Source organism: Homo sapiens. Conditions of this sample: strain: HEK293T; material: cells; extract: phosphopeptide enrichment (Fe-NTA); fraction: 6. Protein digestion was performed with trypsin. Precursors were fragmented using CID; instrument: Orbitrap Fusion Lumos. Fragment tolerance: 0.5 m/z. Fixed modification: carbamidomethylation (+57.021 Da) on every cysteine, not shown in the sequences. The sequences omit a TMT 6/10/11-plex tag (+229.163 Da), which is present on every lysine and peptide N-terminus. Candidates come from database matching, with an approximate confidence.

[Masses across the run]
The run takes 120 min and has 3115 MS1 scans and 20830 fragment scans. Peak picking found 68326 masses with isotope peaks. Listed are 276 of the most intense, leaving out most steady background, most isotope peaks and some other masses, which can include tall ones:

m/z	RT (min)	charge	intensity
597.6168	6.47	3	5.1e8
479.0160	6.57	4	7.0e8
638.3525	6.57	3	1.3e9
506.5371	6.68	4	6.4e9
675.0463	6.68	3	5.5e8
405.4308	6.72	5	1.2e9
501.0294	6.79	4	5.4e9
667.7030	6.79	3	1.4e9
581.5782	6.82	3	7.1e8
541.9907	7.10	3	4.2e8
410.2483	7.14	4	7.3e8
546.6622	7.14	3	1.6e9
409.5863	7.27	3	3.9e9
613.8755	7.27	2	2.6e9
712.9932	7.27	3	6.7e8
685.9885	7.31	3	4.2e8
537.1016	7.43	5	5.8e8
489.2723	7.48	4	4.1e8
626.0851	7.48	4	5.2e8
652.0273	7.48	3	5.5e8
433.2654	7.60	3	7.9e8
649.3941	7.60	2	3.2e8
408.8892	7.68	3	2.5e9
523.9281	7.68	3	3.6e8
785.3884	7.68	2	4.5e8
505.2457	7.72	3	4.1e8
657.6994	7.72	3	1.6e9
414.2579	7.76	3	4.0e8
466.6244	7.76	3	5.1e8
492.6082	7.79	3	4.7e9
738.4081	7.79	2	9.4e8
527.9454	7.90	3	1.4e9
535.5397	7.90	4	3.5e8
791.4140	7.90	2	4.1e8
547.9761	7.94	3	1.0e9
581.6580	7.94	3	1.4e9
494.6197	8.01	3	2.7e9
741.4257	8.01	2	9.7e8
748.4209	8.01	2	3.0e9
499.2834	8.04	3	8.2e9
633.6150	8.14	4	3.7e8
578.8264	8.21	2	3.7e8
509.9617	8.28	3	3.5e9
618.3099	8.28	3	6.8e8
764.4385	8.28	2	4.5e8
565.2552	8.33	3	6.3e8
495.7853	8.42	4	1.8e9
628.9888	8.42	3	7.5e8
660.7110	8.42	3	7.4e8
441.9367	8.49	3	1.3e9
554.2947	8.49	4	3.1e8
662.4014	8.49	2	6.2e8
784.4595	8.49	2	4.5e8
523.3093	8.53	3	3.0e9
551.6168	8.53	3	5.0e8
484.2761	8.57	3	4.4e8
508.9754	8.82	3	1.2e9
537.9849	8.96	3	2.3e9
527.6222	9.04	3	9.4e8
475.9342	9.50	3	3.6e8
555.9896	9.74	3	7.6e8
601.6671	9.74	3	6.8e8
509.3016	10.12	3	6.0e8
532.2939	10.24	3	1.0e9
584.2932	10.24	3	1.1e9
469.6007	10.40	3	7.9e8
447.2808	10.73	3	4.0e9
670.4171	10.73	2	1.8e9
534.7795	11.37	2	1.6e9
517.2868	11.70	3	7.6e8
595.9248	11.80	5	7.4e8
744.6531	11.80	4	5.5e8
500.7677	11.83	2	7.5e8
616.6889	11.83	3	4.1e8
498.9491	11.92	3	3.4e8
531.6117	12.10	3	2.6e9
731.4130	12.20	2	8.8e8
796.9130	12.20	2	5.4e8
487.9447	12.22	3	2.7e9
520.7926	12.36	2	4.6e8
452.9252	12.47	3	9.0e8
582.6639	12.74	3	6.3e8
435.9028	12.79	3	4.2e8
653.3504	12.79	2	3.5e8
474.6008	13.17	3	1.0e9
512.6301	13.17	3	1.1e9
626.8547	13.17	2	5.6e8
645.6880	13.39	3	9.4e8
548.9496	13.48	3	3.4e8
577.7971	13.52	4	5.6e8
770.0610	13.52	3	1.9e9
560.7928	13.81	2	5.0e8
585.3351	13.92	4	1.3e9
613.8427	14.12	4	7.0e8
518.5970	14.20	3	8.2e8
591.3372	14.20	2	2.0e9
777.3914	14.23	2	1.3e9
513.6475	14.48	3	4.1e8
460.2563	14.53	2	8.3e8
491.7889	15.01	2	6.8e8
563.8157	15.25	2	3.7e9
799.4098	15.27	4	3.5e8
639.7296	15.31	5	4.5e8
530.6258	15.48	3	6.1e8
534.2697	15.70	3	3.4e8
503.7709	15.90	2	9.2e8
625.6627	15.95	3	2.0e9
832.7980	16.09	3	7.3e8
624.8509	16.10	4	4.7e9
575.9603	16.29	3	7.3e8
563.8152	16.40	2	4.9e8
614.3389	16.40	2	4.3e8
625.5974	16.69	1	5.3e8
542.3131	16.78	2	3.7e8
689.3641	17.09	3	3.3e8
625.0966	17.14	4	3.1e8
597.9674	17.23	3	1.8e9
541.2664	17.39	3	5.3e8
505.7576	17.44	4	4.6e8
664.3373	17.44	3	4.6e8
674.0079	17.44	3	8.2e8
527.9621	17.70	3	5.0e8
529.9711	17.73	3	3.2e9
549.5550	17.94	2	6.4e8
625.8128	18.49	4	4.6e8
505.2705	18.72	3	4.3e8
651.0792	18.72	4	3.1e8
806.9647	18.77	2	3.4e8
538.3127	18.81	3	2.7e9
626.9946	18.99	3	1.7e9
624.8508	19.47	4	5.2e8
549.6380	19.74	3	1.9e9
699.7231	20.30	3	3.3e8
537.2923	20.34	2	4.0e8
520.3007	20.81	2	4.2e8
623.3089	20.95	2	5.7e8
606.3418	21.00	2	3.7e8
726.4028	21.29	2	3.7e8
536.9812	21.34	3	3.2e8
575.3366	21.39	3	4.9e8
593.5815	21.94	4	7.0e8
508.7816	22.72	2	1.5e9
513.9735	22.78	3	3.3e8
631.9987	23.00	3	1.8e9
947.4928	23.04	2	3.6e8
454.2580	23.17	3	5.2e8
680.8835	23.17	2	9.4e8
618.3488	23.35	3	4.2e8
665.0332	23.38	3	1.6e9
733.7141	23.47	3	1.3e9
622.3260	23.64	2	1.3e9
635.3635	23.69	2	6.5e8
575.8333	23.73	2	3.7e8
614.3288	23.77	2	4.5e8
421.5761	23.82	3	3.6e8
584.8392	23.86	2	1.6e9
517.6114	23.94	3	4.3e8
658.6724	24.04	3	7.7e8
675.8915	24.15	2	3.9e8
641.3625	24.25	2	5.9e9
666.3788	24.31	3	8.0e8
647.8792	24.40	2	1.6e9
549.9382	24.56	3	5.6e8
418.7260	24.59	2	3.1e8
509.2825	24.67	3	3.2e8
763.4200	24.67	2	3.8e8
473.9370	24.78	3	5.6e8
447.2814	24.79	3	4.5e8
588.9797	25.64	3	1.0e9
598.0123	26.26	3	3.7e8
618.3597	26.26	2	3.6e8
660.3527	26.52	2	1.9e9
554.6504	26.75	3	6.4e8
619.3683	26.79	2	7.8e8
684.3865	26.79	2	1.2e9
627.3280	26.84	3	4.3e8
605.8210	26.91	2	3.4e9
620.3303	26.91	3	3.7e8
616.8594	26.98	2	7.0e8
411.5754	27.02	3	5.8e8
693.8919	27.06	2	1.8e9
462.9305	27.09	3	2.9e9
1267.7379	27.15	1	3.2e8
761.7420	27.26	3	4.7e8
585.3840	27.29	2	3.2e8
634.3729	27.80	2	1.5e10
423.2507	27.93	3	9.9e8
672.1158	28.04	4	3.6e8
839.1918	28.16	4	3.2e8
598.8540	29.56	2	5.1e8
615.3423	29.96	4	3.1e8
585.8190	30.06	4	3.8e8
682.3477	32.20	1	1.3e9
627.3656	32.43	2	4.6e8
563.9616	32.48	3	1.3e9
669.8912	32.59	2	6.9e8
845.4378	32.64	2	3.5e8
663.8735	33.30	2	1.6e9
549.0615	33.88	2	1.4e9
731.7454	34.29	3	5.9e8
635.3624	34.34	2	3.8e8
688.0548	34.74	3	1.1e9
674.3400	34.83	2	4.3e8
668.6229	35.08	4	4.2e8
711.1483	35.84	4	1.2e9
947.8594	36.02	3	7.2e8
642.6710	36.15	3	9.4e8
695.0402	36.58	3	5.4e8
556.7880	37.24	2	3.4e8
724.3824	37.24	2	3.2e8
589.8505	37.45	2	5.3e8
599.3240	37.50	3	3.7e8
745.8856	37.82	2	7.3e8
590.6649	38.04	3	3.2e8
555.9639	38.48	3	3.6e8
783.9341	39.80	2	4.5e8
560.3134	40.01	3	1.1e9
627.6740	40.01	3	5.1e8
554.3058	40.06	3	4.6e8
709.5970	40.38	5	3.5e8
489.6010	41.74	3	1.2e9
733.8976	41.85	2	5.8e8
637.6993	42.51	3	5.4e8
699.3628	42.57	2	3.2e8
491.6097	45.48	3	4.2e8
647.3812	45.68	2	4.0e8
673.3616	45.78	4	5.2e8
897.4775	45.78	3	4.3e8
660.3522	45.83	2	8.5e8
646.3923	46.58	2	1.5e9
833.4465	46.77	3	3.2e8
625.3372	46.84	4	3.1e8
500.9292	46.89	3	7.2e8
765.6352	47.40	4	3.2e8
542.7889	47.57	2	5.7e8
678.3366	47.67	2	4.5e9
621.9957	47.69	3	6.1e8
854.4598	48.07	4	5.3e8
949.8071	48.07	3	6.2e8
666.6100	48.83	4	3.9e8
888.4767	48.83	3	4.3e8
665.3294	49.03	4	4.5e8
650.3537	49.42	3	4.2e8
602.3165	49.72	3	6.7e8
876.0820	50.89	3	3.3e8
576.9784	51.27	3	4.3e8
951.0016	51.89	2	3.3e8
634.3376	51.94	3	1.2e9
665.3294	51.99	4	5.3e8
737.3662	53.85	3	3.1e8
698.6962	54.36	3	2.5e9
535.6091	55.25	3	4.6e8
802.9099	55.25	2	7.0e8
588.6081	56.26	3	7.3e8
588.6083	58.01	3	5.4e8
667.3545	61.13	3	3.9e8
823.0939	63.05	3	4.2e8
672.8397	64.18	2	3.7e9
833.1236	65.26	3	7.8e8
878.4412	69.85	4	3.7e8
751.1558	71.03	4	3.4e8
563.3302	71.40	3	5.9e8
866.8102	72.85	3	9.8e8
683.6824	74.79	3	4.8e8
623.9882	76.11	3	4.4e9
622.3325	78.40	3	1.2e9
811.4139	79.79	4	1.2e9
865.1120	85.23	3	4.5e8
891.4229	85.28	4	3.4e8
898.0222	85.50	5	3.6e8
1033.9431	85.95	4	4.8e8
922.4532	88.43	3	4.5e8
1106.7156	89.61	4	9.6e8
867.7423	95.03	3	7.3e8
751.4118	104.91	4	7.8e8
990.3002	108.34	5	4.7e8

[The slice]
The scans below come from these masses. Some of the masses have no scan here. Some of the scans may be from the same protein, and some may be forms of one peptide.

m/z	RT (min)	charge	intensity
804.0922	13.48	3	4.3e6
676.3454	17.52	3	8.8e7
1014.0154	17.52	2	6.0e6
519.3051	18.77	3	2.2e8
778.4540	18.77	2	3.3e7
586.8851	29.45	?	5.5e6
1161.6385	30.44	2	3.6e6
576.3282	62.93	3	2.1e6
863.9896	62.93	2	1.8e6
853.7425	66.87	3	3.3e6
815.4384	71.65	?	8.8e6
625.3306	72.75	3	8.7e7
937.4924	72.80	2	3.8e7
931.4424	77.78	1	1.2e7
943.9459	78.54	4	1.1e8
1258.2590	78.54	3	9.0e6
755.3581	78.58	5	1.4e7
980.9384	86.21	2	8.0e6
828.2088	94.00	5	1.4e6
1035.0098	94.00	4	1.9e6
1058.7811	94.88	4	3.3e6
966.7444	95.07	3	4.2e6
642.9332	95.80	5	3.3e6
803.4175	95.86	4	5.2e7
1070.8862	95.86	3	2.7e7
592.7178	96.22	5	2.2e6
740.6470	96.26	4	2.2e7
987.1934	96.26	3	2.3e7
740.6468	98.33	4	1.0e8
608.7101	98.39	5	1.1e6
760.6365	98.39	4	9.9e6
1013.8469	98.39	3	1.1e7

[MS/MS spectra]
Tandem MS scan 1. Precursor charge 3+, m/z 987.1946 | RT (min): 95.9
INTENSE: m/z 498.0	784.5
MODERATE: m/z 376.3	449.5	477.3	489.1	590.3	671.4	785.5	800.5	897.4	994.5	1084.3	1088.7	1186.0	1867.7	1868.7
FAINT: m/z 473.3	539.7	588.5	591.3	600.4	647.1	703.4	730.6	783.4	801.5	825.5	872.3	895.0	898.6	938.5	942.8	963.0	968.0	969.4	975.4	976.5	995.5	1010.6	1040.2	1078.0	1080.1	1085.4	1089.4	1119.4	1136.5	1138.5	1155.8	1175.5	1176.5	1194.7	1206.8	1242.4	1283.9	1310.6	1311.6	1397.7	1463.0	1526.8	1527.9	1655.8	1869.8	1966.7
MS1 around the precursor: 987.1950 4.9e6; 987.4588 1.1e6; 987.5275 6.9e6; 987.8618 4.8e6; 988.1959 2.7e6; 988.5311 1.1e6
Call: ASLVALPEQTASEEET[+79.9663]PPPLLTK (99%)
Protein: Apoptotic chromatin condensation inducer in the nucleus (ACIN1, Q9UKV3)
Fragment annotation:
498.0 → y_7^2
784.5 → b_6
590.3 → y_3
477.3 → y_2
785.5 → b_6 iso1
897.4 → y_6
994.5 → y_7
1186.0 → b_20^2
1088.7 → y_17^2
671.4 → b_5
800.5 → y_5
376.3 → y_1
449.5 → y_6^2
995.5 → y_7 iso1
473.3 → a_3
825.5 → y_12^2
898.6 → y_6 iso1
591.3 → y_3 iso1
703.4 → y_4
1176.5 → b_20-18^2
1175.5 → y_8
600.4 → b_4
783.4 → y_5-17
1010.6 → b_8
976.5 → y_7-18
588.5 → y_8^2
1040.2 → y_16^2
1526.8 → b_13
1138.5 → b_9
975.4 → y_15^2
801.5 → y_5 iso1
1310.6 → b_11
1397.7 → b_12
1655.8 → b_14

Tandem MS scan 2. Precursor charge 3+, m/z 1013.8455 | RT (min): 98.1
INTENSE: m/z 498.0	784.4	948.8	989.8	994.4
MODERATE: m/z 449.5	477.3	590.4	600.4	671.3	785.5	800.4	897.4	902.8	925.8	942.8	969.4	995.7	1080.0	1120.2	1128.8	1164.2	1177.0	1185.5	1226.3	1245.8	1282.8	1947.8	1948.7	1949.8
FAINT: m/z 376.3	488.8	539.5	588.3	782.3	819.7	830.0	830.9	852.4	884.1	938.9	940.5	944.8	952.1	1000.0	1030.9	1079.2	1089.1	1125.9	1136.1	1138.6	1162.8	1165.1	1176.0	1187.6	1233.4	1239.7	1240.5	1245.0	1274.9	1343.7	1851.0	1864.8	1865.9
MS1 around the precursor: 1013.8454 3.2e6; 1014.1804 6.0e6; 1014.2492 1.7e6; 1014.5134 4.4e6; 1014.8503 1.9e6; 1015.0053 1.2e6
Against scan 1, this peptide measures about 79.95 Da heavier. Recurring here: scan 1's y_2, y_3, y_5, y_6, y_6^2, y_7, y_7^2 and y_8^2. Shifted by that mass, divided by the ion's charge: scan 1's y_16^2 to 1080.0, y_17^2 to 1128.8.
Call: ASLVALPEQTAS[+79.9663]EEET[+79.9663]PPPLLTK (85%); else ASLVALPEQT[+79.9663]ASEEET[+79.9663]PPPLLTK (10%)
Protein: Apoptotic chromatin condensation inducer in the nucleus (ACIN1, Q9UKV3)
Fragment annotation for the leading candidate:
498.0 → y_7^2
994.4 → y_7
784.4 → b_6
1128.8 → y_17^2
785.5 → b_6 iso1
590.4 → y_3
942.8 → y_14-17^2 or y_14-18^2
1948.7 → b_16-98 iso1
1080.0 → y_16^2
477.3 → y_2
1947.8 → b_16-98
671.3 → b_5
897.4 → y_6
1185.5 → y_18^2
800.4 → y_5
902.8 → y_14-98^2
449.5 → y_6^2
600.4 → b_4
376.3 → y_1
539.5 → y_8-98^2
782.3 → y_11^2 or y_5-18
1176.0 → y_18-18^2
1239.7 → b_10
884.1 → b_15-98^2
1030.9 → y_16-98^2
1136.1 → y_18-98^2
1864.8 → b_15
1240.5 → b_10 iso1
1138.6 → b_9
819.7 → b_14-98^2
1233.4 → b_21-98^2
1865.9 → b_15 iso1
588.3 → y_8^2

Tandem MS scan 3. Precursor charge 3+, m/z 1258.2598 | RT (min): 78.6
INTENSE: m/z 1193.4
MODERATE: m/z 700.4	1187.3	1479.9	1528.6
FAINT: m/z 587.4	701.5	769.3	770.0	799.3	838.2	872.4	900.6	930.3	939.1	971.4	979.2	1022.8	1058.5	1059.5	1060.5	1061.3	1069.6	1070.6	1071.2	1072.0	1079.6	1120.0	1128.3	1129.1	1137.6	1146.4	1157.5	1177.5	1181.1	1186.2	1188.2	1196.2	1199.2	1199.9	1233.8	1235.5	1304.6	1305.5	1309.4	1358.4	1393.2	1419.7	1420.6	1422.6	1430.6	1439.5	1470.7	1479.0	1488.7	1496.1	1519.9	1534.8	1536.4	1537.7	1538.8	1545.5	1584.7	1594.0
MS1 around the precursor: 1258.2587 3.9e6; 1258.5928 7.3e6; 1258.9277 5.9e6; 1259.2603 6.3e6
Call: KPVNYSQFDHS[+79.9663]DS[+79.9663]DDDFVSATVPLNK (95%)
Protein: RAD51-associated protein 1 (RAD51AP1, Q96B01)
Fragment annotation:
700.4 → y_4
1528.6 → b_22-17^2 or b_22-18^2
930.3 → b_12-98^2
701.5 → y_4 iso1
1537.7 → b_9
1058.5 → y_8
587.4 → b_1
1538.8 → b_9 iso1
1071.2 → b_14-98^2
1060.5 → b_5
1059.5 → y_8 iso1
1069.6 → y_17-98^2
1186.2 → b_16-98^2
1120.0 → b_14^2
799.3 → y_5
900.6 → y_6
1128.3 → b_15-98^2
971.4 → y_7
1419.7 → y_11
1177.5 → b_15^2
1534.8 → y_12

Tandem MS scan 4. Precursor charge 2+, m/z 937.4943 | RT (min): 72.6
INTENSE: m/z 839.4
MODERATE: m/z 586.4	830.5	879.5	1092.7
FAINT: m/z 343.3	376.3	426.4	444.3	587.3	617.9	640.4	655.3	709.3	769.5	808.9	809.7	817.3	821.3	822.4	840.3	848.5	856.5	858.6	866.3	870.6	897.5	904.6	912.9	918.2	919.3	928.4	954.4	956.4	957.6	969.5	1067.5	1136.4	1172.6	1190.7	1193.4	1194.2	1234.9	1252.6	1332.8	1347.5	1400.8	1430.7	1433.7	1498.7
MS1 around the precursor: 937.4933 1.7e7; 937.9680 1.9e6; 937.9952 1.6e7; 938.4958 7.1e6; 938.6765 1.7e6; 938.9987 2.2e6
Call: LTPVS[+79.9663]LSNS[+79.9663]PIK (95%)
Protein: Transcriptional regulator ATRX (ATRX, P46100)
Fragment annotation:
586.4 → y_3
928.4 → precursor-18^2
1190.7 → b_9-98
444.3 → b_2
376.3 → y_1
1332.8 → y_10-98
822.4 → b_6-98
954.4 → y_6
709.3 → b_5-98
1430.7 → y_10
1498.7 → b_11
640.4 → b_4
343.3 → b_1
1400.8 → b_11-98
587.3 → y_3 iso1
655.3 → y_4-98
856.5 → y_6-98
1433.7 → y_11-98
969.5 → y_7-98
769.5 → y_5-98

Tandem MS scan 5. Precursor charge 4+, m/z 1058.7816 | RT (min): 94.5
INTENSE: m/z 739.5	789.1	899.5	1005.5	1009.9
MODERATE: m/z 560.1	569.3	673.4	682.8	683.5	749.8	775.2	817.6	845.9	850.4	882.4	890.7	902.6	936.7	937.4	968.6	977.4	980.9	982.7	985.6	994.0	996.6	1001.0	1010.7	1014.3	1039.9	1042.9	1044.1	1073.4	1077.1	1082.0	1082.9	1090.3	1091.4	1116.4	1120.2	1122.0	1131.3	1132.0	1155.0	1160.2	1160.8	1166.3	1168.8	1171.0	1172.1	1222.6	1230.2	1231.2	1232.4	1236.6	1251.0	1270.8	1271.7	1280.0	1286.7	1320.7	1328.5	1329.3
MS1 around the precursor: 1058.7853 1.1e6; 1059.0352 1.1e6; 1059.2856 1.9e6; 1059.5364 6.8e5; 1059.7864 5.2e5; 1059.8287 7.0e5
Call: ELLVSQHTVQLVGGLS[+79.9663]PLSS[+79.9663]PSDTKAES[+79.9663]PAEK (65%); else ELLVSQHTVQLVGGLS[+79.9663]PLS[+79.9663]SPSDTKAES[+79.9663]PAEK (10%); else ELLVSQHTVQLVGGLS[+79.9663]PLSSPS[+79.9663]DTKAES[+79.9663]PAEK (5%); else ELLVSQHTVQLVGGLSPLS[+79.9663]S[+79.9663]PSDTKAES[+79.9663]PAEK (5%); else another sequence or form (15%)
Protein: Apoptotic chromatin condensation inducer in the nucleus (ACIN1, Q9UKV3)
Fragment annotation for the leading candidate:
739.5 → b_11^2
789.1 → b_12^2
899.5 → b_6
817.6 → b_13^2
937.4 → b_16-98^2
682.8 → b_10^2
673.4 → y_4
1132.0 → y_16^2 or b_27^3
985.6 → b_17-98^2
1166.3 → y_17-98^2
902.6 → b_15^2
1091.4 → b_18^2
1236.6 → b_9
1271.7 → y_18^2
569.3 → b_8^2

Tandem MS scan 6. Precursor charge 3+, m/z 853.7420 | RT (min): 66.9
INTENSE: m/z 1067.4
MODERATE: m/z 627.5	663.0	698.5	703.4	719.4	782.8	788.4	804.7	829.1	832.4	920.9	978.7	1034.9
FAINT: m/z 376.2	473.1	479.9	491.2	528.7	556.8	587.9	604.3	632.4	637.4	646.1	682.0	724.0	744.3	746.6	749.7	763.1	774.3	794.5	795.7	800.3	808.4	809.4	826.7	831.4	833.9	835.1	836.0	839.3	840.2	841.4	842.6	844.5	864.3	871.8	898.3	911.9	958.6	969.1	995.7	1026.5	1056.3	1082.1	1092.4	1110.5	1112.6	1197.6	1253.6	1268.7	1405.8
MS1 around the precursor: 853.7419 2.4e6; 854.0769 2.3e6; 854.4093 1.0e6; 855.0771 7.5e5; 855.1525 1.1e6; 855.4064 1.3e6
Call: S[+79.9663]PHISNCSVASDYLDLDK (85%); else SPHIS[+79.9663]NCSVASDYLDLDK (10%)
Protein: RAD51-associated protein 1 (RAD51AP1, Q96B01)
Fragment annotation for the leading candidate:
782.8 → b_12^2
719.4 → y_4
978.7 → b_15^2
920.9 → b_14^2
832.4 → y_5
1034.9 → b_16^2
682.0 → b_10^2
491.2 → y_2
604.3 → y_3
995.7 → y_6
376.2 → y_1
1197.6 → y_8
864.3 → b_13^2
1082.1 → y_17^2
744.3 → b_4
831.4 → b_5
1268.7 → y_9
871.8 → b_14-98^2
1110.5 → y_7

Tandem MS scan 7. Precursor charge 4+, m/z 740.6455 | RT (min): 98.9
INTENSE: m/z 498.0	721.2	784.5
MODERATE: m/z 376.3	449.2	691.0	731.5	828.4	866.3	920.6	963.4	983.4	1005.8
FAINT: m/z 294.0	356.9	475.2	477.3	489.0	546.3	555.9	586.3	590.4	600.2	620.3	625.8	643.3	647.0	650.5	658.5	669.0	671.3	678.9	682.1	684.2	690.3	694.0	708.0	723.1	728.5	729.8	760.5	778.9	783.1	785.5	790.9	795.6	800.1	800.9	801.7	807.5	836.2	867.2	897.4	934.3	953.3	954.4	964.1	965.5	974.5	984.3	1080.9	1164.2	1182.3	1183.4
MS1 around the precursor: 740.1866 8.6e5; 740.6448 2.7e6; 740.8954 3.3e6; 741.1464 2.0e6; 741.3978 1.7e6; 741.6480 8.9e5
Call: ASLVALPEQTASEEET[+79.9663]PPPLLTK (45%); else ASLVALPEQTAS[+79.9663]EEETPPPLLTK (25%); else ASLVALPEQT[+79.9663]ASEEETPPPLLTK (20%)
Protein: Apoptotic chromatin condensation inducer in the nucleus (ACIN1, Q9UKV3)
Fragment annotation for the leading candidate:
498.0 → y_7^2
784.5 → b_6
983.4 → b_16^2
828.4 → b_14^2
449.2 → y_6^2
376.3 → y_1
785.5 → b_6 iso1
671.3 → b_5
600.2 → b_4
477.3 → y_2
897.4 → y_6
590.4 → y_3

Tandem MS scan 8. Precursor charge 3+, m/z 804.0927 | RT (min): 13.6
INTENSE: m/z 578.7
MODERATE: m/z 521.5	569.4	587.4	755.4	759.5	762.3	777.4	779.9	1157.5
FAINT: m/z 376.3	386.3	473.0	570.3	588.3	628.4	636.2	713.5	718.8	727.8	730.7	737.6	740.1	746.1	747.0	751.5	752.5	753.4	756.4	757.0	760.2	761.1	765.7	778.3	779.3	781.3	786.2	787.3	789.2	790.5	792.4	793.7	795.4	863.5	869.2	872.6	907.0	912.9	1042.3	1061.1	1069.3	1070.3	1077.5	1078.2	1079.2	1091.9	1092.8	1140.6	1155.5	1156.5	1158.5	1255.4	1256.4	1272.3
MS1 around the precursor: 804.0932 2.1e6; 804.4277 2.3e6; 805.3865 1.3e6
Call: RNS[+79.9663]SDSAIDNPKPNK (55%); else RNSSDS[+79.9663]AIDNPKPNK (35%)
Protein: Transcriptional regulator ATRX (ATRX, P46100)
Fragment annotation for the leading candidate:
578.7 → y_6^2
587.4 → y_3
521.5 → y_5^2 or b_8-98^2
569.4 → b_3-98 or y_3-18
1157.5 → b_9-98
1255.4 → b_9
872.6 → y_12^2
636.2 → y_7^2 or b_10-98^2
1158.5 → b_9-98 iso1
1256.4 → b_9 iso1
588.3 → y_3 iso1
907.0 → y_13-98^2
628.4 → b_9^2
376.3 → y_1
1140.6 → b_8

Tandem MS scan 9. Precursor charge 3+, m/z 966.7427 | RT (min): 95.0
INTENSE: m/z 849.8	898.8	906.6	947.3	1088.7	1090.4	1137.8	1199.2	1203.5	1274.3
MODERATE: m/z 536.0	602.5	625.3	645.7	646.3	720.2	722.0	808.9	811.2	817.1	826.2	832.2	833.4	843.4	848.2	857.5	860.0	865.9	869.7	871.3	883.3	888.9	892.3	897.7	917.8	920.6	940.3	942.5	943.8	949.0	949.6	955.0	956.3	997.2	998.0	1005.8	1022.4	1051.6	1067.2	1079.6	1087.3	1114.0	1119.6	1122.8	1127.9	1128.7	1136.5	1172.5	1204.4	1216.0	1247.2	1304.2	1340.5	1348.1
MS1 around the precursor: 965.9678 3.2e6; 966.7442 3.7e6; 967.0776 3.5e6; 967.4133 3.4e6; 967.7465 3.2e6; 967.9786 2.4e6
Call: TQEDEEEISTS[+79.9663]PGVSEFVSDAFDA (70%); else TQEDEEEIST[+79.9663]SPGVSEFVSDAFDA (10%); else another sequence or form (20%)
Protein: Synapse-associated protein 1 (SYAP1, Q96A49), if the peptide is right
Fragment annotation for the leading candidate:
906.6 → b_14^2
1137.8 → b_18^2
1203.5 → b_8
1090.4 → b_7
1274.3 → b_21^2
1128.7 → b_18-18^2
1204.4 → b_8 iso1
1087.3 → y_10
625.3 → y_6
832.2 → b_5
871.3 → y_8
1340.5 → y_13

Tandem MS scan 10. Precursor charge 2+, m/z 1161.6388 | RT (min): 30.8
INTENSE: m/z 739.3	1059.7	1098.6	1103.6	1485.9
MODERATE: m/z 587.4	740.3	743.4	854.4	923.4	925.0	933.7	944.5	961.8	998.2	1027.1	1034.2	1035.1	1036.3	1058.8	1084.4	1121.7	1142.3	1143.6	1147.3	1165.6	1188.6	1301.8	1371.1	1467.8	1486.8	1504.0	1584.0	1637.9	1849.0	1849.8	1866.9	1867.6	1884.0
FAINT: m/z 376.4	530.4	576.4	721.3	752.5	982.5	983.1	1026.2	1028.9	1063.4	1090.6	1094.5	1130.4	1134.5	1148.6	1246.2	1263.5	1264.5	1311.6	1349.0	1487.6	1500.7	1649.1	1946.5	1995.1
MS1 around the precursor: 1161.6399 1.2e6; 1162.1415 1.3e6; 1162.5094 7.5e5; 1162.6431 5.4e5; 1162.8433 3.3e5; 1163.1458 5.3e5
Call: KKDELS[+79.9663]DYAEK (99%)
Protein: Transcriptional regulator ATRX (ATRX, P46100)
Fragment annotation:
1059.7 → b_3
739.3 → y_4
1485.9 → b_7-98
1165.6 → y_8-98
925.0 → b_10-98^2
743.4 → b_7-98^2
1637.9 → y_10-98
923.4 → y_6-98
1486.8 → b_7-98 iso1
1849.0 → b_10-98
1188.6 → b_4
1301.8 → b_5
1849.8 → b_10-98 iso1
854.4 → y_5
587.4 → b_1
740.3 → y_4 iso1
721.3 → y_4-18
376.4 → y_1
1134.5 → y_7
1263.5 → y_8
1264.5 → y_8 iso1
576.4 → y_3
1649.1 → b_8-98

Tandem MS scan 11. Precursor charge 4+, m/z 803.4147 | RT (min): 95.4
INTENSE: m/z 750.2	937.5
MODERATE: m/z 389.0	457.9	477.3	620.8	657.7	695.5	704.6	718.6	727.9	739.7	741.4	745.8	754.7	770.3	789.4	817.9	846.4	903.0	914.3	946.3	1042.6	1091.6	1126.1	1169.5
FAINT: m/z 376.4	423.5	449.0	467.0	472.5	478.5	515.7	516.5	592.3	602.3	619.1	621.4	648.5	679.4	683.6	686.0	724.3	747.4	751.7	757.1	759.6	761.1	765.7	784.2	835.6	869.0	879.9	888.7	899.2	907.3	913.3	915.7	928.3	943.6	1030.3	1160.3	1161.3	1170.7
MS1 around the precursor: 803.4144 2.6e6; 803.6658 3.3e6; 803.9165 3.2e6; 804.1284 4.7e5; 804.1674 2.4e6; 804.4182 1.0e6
Call: ELLVSQHTVQLVGGLS[+79.9663]PLSS[+79.9663]PSDTK (85%); else ELLVSQHTVQLVGGLS[+79.9663]PLS[+79.9663]SPSDTK (5%)
Protein: Apoptotic chromatin condensation inducer in the nucleus (ACIN1, Q9UKV3)
Fragment annotation for the leading candidate:
937.5 → b_16-98^2
789.4 → y_12^2 or b_12^2
903.0 → b_15^2
739.7 → b_11^2
389.0 → y_5^2
817.9 → y_13^2 or b_13^2
477.3 → y_2
620.8 → y_9^2
1169.5 → b_20-98^2
846.4 → b_14^2
704.6 → y_10^2
943.6 → y_6
467.0 → y_7-98^2
376.4 → y_1
592.3 → y_3
679.4 → y_4
515.7 → y_7^2
478.5 → y_2 iso1
1030.3 → y_7

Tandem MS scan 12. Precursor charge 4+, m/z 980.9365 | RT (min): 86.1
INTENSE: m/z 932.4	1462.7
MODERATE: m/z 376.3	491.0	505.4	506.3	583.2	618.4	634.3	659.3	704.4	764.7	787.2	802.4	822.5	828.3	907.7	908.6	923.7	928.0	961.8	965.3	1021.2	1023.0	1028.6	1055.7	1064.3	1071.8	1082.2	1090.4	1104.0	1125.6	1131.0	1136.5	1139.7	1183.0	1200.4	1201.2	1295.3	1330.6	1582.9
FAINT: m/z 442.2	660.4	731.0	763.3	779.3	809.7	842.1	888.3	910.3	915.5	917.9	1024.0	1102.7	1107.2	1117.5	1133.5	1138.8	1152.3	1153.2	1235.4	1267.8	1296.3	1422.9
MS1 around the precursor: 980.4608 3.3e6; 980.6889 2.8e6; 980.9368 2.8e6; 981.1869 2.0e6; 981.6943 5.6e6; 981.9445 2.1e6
Call: LYPPGDEEEAELADSSGLYHEGS[+79.9663]PSPGS[+79.9663]PWK isolated at M+1 (50%); else LYPPGDEEEAELADSSGLYHEGSPS[+79.9663]PGS[+79.9663]PWK isolated at M+1 (30%); else another sequence or form (20%)
Protein: NFATC2-interacting protein (NFATC2IP, Q8NCF5), if the peptide is right
Fragment annotation for the leading candidate:
1330.6 → b_10
923.7 → b_15^2
491.0 → y_6^2
376.3 → y_1
506.3 → b_2
659.3 → y_3
1125.6 → y_19-98^2
1295.3 → b_22^2 or y_21^2
1138.8 → y_18^2 or y_29^3
660.4 → y_3 iso1
442.2 → y_5^2 or y_6-98^2
1133.5 → b_19^2

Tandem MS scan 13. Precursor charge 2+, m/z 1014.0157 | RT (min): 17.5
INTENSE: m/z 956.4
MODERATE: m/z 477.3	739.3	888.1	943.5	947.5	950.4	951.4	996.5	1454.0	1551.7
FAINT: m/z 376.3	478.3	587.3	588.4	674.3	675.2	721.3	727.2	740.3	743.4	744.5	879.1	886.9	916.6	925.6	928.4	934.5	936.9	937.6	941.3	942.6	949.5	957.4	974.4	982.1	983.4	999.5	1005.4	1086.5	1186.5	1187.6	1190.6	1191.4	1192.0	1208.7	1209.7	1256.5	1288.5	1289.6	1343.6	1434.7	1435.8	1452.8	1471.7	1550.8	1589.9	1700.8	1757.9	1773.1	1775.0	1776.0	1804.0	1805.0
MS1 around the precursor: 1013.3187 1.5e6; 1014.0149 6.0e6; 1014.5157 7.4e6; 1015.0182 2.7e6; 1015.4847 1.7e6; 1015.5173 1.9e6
Call: KSS[+79.9663]TSGSDFDTK (75%); else KS[+79.9663]STSGSDFDTK (10%); else KSST[+79.9663]SGSDFDTK (10%)
Protein: Transcriptional regulator ATRX (ATRX, P46100)
Fragment annotation for the leading candidate:
477.3 → y_2
739.3 → y_4
740.3 → y_4 iso1
478.3 → y_2 iso1
587.3 → b_1
1452.8 → b_10-98
942.6 → b_4
1190.6 → b_8-98
1435.8 → b_9
941.3 → y_6
1550.8 → b_10
743.4 → b_3-98
925.6 → b_4-17
674.3 → b_2
376.3 → y_1
1288.5 → b_8
1186.5 → y_9
1086.5 → b_6
675.2 → b_2 iso1

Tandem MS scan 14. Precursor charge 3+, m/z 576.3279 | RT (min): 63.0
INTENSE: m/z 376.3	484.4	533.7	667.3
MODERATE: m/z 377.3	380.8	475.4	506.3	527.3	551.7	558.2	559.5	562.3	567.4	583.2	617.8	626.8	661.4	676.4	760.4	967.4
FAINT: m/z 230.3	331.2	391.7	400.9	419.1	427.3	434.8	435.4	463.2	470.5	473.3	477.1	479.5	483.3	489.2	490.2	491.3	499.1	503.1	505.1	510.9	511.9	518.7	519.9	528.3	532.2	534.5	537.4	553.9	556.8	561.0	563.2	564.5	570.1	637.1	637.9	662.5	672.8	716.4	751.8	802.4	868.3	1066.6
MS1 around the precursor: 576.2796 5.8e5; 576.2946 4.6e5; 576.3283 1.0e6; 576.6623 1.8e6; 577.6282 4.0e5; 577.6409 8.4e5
Call: SSSS[+79.9663]PLVVVSVK (95%)
Protein: RAD51-associated protein 1 (RAD51AP1, Q96B01)
Fragment annotation:
667.3 → b_11-18^2
376.3 → y_1
484.4 → b_7^2
533.7 → b_8^2
562.3 → y_3
475.4 → y_2
626.8 → b_10^2
676.4 → b_11^2
661.4 → y_4
967.4 → b_7
617.8 → b_10-18^2
583.2 → b_9^2
380.8 → y_5^2
760.4 → y_5
377.3 → y_1 iso1
434.8 → b_6^2
1066.6 → b_8
463.2 → a_3
868.3 → b_6
563.2 → y_3 iso1
331.2 → y_4^2
473.3 → b_3-18

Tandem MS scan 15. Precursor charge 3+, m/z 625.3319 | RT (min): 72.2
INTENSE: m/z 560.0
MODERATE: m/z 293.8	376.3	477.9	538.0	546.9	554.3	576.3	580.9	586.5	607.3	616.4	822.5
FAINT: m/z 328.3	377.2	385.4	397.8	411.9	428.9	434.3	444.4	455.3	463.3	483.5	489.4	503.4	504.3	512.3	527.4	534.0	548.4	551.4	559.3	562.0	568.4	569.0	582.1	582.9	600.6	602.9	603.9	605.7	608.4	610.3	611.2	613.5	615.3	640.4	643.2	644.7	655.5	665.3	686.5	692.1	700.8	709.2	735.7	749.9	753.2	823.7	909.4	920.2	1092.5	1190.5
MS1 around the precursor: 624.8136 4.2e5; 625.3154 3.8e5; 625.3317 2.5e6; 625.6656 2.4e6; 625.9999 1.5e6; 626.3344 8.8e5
The same neutral mass as scan 4, in a different charge state and at about the same time. Shared peaks include that scan's b_2, b_4, y_1 and y_3.
Call: LTPVS[+79.9663]LSNS[+79.9663]PIK (95%)
Protein: Transcriptional regulator ATRX (ATRX, P46100)
Fragment annotation:
586.5 → y_3
376.3 → y_1
477.9 → y_6^2
293.8 → y_3^2
822.5 → b_6-98
434.3 → y_5^2
328.3 → y_4-98^2
411.9 → b_6-98^2
385.4 → y_5-98^2
640.4 → b_4
444.4 → b_2
489.4 → y_2
512.3 → b_8-98^2
428.9 → y_6-98^2
823.7 → b_6-98 iso1
455.3 → b_7-98^2
569.0 → y_8-98^2
655.5 → y_4-98

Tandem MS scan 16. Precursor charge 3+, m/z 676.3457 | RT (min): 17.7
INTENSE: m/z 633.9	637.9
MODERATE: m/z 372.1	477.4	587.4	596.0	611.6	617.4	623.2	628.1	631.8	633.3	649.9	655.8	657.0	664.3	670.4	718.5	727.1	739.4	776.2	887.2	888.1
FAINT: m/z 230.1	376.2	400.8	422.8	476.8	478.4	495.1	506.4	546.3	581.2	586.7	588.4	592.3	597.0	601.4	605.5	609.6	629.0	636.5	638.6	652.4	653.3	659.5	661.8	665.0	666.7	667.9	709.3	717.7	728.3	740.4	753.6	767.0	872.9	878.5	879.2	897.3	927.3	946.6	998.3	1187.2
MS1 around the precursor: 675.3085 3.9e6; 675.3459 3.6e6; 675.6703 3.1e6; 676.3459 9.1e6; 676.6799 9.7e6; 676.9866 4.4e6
Call: KSS[+79.9663]TSGSDFDTK (55%); else KS[+79.9663]STSGSDFDTK (20%); else KSST[+79.9663]SGSDFDTK (10%); else KSSTS[+79.9663]GSDFDTK (5%)
Protein: Transcriptional regulator ATRX (ATRX, P46100)
Fragment annotation for the leading candidate:
596.0 → b_8-98^2
477.4 → y_2
727.1 → b_10-98^2
372.1 → b_3-98^2
776.2 → b_10^2
739.4 → y_4
670.4 → precursor-18^3
587.4 → b_1 or b_7^2
718.5 → b_9^2
740.4 → y_4 iso1
592.3 → y_3
376.2 → y_1
478.4 → y_2 iso1
495.1 → b_6-98^2
422.8 → b_4-98^2

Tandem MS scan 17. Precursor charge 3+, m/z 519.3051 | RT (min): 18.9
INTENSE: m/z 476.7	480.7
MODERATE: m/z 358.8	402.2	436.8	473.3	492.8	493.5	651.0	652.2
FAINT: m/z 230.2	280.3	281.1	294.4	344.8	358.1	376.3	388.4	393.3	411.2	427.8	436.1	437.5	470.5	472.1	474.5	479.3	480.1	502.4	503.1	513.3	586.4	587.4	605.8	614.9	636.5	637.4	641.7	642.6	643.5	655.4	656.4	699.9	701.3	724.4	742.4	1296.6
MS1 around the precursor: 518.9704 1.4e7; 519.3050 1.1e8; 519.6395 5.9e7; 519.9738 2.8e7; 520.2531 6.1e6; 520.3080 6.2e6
Call: KESS[+79.9663]LPK (85%); else KES[+79.9663]SLPK (15%)
Protein: Apoptotic chromatin condensation inducer in the nucleus (ACIN1, Q9UKV3)
Fragment annotation for the leading candidate:
436.8 → b_4-98^2
473.3 → y_2
493.5 → b_5-98^2
358.8 → b_2^2
402.2 → b_3^2
586.4 → y_3
655.4 → y_4-98
376.3 → y_1
742.4 → y_5-98
656.4 → y_4-98 iso1

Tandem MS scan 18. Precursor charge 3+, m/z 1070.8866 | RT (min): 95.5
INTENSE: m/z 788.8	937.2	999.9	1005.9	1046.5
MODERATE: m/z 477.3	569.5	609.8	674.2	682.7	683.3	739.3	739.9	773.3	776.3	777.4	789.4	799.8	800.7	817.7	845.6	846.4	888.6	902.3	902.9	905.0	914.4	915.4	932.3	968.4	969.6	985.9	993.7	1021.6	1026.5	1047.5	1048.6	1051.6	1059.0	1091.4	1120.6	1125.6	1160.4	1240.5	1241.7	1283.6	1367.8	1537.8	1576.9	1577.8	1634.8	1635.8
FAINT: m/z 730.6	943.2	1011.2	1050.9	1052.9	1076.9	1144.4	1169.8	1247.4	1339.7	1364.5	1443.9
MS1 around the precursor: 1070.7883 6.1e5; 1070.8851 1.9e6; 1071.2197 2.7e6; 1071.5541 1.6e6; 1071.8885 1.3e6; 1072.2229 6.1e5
Same neutral mass as scan 11, in a different charge state and at about the same time. The peaks in common include that scan's b_11^2, b_14^2, b_15^2, y_2 and y_6.
Call: ELLVSQHTVQLVGGLS[+79.9663]PLSS[+79.9663]PSDTK (90%); else ELLVSQHTVQLVGGLS[+79.9663]PLS[+79.9663]SPSDTK (10%)
Protein: Apoptotic chromatin condensation inducer in the nucleus (ACIN1, Q9UKV3)
Fragment annotation for the leading candidate:
937.2 → b_16-98^2
788.8 → b_12^2
1091.4 → b_18^2
776.3 → y_5
739.3 → b_11^2
817.7 → b_13^2 or y_13^2
846.4 → b_14^2
1125.6 → b_19-18^2 or y_8-18
1240.5 → y_9
1577.8 → y_12
1120.6 → b_8-17
1634.8 → y_13
902.9 → b_15^2
1241.7 → y_9 iso1
1635.8 → y_13 iso1
777.4 → y_5 iso1
477.3 → y_2
932.3 → y_7-98
985.9 → b_17-98^2 or b_16^2
1576.9 → b_12
569.5 → b_8^2
1367.8 → b_23^2
943.2 → y_6

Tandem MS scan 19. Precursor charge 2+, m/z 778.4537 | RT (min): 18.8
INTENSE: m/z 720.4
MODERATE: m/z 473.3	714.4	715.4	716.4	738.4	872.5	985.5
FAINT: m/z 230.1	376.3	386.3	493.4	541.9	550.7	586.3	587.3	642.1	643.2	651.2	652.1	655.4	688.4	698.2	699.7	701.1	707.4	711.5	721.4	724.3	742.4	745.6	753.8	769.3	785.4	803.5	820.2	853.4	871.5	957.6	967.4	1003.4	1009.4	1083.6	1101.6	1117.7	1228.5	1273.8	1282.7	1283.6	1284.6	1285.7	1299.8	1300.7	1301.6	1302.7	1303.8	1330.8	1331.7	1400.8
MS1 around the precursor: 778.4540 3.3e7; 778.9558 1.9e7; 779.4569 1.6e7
The same neutral mass as scan 17, in a different charge state and at about the same time. Shared peaks include scan 17's y_1, y_2 and y_3.
Call: KESS[+79.9663]LPK (98%)
Protein: Apoptotic chromatin condensation inducer in the nucleus (ACIN1, Q9UKV3)
Fragment annotation:
473.3 → y_2
985.5 → b_5-98
872.5 → b_4-98
716.4 → b_2
587.3 → b_1
586.3 → y_3
742.4 → y_5-98
655.4 → y_4-98
803.5 → b_3
871.5 → y_6-98
376.3 → y_1
1083.6 → b_5

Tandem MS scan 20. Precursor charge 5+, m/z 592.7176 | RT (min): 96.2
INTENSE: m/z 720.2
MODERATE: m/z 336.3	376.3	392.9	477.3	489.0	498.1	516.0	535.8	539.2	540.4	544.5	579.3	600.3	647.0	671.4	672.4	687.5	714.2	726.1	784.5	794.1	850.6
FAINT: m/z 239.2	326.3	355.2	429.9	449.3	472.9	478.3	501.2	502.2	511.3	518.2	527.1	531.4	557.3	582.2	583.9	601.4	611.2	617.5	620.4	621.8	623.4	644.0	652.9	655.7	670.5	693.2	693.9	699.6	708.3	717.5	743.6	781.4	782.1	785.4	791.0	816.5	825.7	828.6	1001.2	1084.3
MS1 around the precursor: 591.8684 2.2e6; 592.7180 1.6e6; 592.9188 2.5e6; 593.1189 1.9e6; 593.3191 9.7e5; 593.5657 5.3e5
Same neutral mass as scan 1, in a different charge state and at about the same time. Recurring here: scan 1's b_4, b_5, b_6, y_1, y_2, y_6^2 and y_7^2.
Call: ASLVALPEQTASEEET[+79.9663]PPPLLTK (95%)
Protein: Apoptotic chromatin condensation inducer in the nucleus (ACIN1, Q9UKV3)
Fragment annotation:
671.4 → b_5
392.9 → b_6^2
784.5 → b_6
498.1 → y_7^2
477.3 → y_2
647.0 → b_11-18^2
336.3 → b_5^2
376.3 → y_1
672.4 → b_5 iso1
600.3 → b_4
785.4 → b_6 iso1
501.2 → b_3
717.5 → y_10^2
478.3 → y_2 iso1
601.4 → b_4 iso1
239.2 → y_2^2
652.9 → y_9^2
449.3 → y_6^2
502.2 → b_3 iso1

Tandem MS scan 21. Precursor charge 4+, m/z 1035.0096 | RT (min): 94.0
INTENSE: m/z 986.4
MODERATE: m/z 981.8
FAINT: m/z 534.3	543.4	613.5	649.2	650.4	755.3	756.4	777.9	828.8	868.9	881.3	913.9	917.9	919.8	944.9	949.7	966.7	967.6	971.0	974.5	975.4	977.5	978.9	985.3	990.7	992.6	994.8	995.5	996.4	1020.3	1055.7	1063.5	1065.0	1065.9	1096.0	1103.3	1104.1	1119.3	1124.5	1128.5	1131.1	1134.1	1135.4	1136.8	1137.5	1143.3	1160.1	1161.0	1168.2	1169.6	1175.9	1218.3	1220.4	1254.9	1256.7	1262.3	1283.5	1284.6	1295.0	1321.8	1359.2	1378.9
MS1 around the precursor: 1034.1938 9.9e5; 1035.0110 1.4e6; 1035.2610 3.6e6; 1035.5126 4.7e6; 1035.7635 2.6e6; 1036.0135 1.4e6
Call: SLIPDIKPLAGQEAVVDLHADDS[+79.9663]RIS[+79.9663]EDETER (90%)
Protein: Apoptotic chromatin condensation inducer in the nucleus (ACIN1, Q9UKV3)
Fragment annotation:
919.8 → b_22^3
1103.3 → b_17^2
755.3 → b_5
613.5 → b_7^2
917.9 → y_15-98^2
543.4 → b_3
1283.5 → y_10-98
756.4 → b_5 iso1
1284.6 → y_10-98 iso1

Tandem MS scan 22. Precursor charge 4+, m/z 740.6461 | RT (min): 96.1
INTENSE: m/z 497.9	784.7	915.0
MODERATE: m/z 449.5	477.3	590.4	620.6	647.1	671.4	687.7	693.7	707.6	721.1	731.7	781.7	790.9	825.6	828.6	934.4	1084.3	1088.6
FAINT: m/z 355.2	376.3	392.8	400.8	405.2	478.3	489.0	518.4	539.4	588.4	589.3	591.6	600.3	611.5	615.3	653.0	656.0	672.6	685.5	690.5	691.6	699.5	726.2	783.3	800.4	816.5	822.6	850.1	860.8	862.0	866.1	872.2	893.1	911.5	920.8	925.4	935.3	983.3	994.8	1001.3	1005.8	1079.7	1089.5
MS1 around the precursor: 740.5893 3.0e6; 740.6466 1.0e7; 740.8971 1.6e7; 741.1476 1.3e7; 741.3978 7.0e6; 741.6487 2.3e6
Same neutral mass as scan 20, in a different charge state and at about the same time. Recurring here: scan 20's b_4, b_5, b_6, y_1, y_2, y_6^2 and y_7^2.
Call: ASLVALPEQTASEEET[+79.9663]PPPLLTK (98%)
Protein: Apoptotic chromatin condensation inducer in the nucleus (ACIN1, Q9UKV3)
Fragment annotation:
784.7 → b_6
497.9 → y_7^2
828.6 → b_14^2
477.3 → y_2
647.1 → b_11-18^2
825.6 → y_12^2
590.4 → y_3
620.6 → b_10^2
1088.6 → y_17^2
671.4 → b_5
781.7 → y_11^2
934.4 → b_16-98^2
449.5 → y_6^2
588.4 → y_8^2
699.5 → b_12^2
376.3 → y_1
591.6 → y_3 iso1
911.5 → y_14^2
600.3 → b_4
539.4 → y_8-98^2
800.4 → y_5
478.3 → y_2 iso1
994.8 → y_7
893.1 → b_15^2
685.5 → y_4-18

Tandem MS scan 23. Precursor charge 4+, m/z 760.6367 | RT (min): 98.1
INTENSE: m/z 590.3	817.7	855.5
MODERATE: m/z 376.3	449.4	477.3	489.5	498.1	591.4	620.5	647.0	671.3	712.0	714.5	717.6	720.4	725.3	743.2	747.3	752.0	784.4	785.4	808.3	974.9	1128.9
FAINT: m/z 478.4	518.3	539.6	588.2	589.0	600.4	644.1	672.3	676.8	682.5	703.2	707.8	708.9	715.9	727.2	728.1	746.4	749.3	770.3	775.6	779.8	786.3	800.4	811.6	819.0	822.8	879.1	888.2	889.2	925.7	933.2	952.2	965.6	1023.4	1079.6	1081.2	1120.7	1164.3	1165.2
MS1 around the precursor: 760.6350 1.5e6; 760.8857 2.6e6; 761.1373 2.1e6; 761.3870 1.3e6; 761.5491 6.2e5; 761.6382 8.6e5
The same neutral mass as scan 2, at another charge and at about the same time. Shared peaks include that scan's y_1, y_2, y_3, y_5, y_6^2, y_7^2, y_8^2 and y_17^2.
Call: ASLVALPEQTAS[+79.9663]EEET[+79.9663]PPPLLTK (60%); else ASLVALPEQT[+79.9663]ASEEET[+79.9663]PPPLLTK (30%); else ASLVALPEQT[+79.9663]AS[+79.9663]EEETPPPLLTK (5%)
Protein: Apoptotic chromatin condensation inducer in the nucleus (ACIN1, Q9UKV3)
Fragment annotation for the leading candidate:
590.3 → y_3
477.3 → y_2
784.4 → b_6
498.1 → y_7^2
785.4 → b_6 iso1
591.4 → y_3 iso1
671.3 → b_5
974.9 → b_16-98^2
647.0 → b_11-18^2
717.6 → y_10^2
620.5 → b_10^2
376.3 → y_1
449.4 → y_6^2
1128.9 → y_17^2
478.4 → y_2 iso1
933.2 → b_15^2
539.6 → y_8-98^2
600.4 → b_4
588.2 → y_8^2
672.3 → b_5 iso1
800.4 → y_5
1079.6 → y_17-98^2

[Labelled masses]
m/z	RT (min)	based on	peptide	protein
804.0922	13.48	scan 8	RNS[+79.9663]SDSAIDNPKPNK (site uncertain)	ATRX
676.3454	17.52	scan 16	KSS[+79.9663]TSGSDFDTK (site uncertain)	ATRX
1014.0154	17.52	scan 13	KSS[+79.9663]TSGSDFDTK (site uncertain)	ATRX
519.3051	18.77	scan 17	KESS[+79.9663]LPK (site uncertain)	ACIN1
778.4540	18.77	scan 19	KESS[+79.9663]LPK	ACIN1
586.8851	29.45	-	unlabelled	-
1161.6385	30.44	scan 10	KKDELS[+79.9663]DYAEK	ATRX
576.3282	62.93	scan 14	SSSS[+79.9663]PLVVVSVK	RAD51AP1
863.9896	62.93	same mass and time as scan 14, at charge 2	SSSS[+79.9663]PLVVVSVK	RAD51AP1
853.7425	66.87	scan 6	S[+79.9663]PHISNCSVASDYLDLDK (site uncertain)	RAD51AP1
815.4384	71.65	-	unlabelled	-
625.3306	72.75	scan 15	LTPVS[+79.9663]LSNS[+79.9663]PIK	ATRX
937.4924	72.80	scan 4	LTPVS[+79.9663]LSNS[+79.9663]PIK	ATRX
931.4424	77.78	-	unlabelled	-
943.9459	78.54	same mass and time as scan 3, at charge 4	KPVNYSQFDHS[+79.9663]DS[+79.9663]DDDFVSATVPLNK	RAD51AP1
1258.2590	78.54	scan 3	KPVNYSQFDHS[+79.9663]DS[+79.9663]DDDFVSATVPLNK	RAD51AP1
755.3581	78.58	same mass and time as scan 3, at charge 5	KPVNYSQFDHS[+79.9663]DS[+79.9663]DDDFVSATVPLNK	RAD51AP1
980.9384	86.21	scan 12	LYPPGDEEEAELADSSGLYHEGS[+79.9663]PSPGS[+79.9663]PWK isolated at M+1 (uncertain)	NFATC2IP, if the peptide is right
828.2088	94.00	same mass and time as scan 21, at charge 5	SLIPDIKPLAGQEAVVDLHADDS[+79.9663]RIS[+79.9663]EDETER	ACIN1
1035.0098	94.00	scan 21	SLIPDIKPLAGQEAVVDLHADDS[+79.9663]RIS[+79.9663]EDETER	ACIN1
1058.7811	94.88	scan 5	ELLVSQHTVQLVGGLS[+79.9663]PLSS[+79.9663]PSDTKAES[+79.9663]PAEK (site uncertain)	ACIN1
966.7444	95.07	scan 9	TQEDEEEISTS[+79.9663]PGVSEFVSDAFDA (uncertain)	SYAP1, if the peptide is right
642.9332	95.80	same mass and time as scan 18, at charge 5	ELLVSQHTVQLVGGLS[+79.9663]PLSS[+79.9663]PSDTK (site uncertain)	ACIN1
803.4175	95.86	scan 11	ELLVSQHTVQLVGGLS[+79.9663]PLSS[+79.9663]PSDTK (site uncertain)	ACIN1
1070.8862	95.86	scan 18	ELLVSQHTVQLVGGLS[+79.9663]PLSS[+79.9663]PSDTK (site uncertain)	ACIN1
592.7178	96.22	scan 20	ASLVALPEQTASEEET[+79.9663]PPPLLTK	ACIN1
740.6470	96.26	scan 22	ASLVALPEQTASEEET[+79.9663]PPPLLTK	ACIN1
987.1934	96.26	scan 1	ASLVALPEQTASEEET[+79.9663]PPPLLTK	ACIN1
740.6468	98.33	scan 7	ASLVALPEQTASEEET[+79.9663]PPPLLTK (site uncertain)	ACIN1
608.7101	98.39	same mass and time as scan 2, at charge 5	ASLVALPEQTAS[+79.9663]EEET[+79.9663]PPPLLTK (site uncertain)	ACIN1
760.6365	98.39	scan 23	ASLVALPEQTAS[+79.9663]EEET[+79.9663]PPPLLTK (site uncertain)	ACIN1
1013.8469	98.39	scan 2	ASLVALPEQTAS[+79.9663]EEET[+79.9663]PPPLLTK (site uncertain)	ACIN1

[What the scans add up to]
- Scans 1, 2, 5, 7, 11, 17, 18, 19, 20, 21, 22 and 23: 5 peptides of Apoptotic chromatin condensation inducer in the nucleus (ACIN1, Q9UKV3). These scans cover residues 399-421, 463-494, 812-818 and 873-904 of its 1341 residues.
- Scans 3, 6 and 14: 3 peptides of RAD51-associated protein 1 (RAD51AP1, Q96B01). These scans cover residues 9-34, 139-156 and 315-326 of its 352 residues.
- Scans 4, 8, 10, 13, 15 and 16: 4 peptides of Transcriptional regulator ATRX (ATRX, P46100). These scans cover residues 590-601, 701-715, 782-793 and 1056-1066 of its 2492 residues.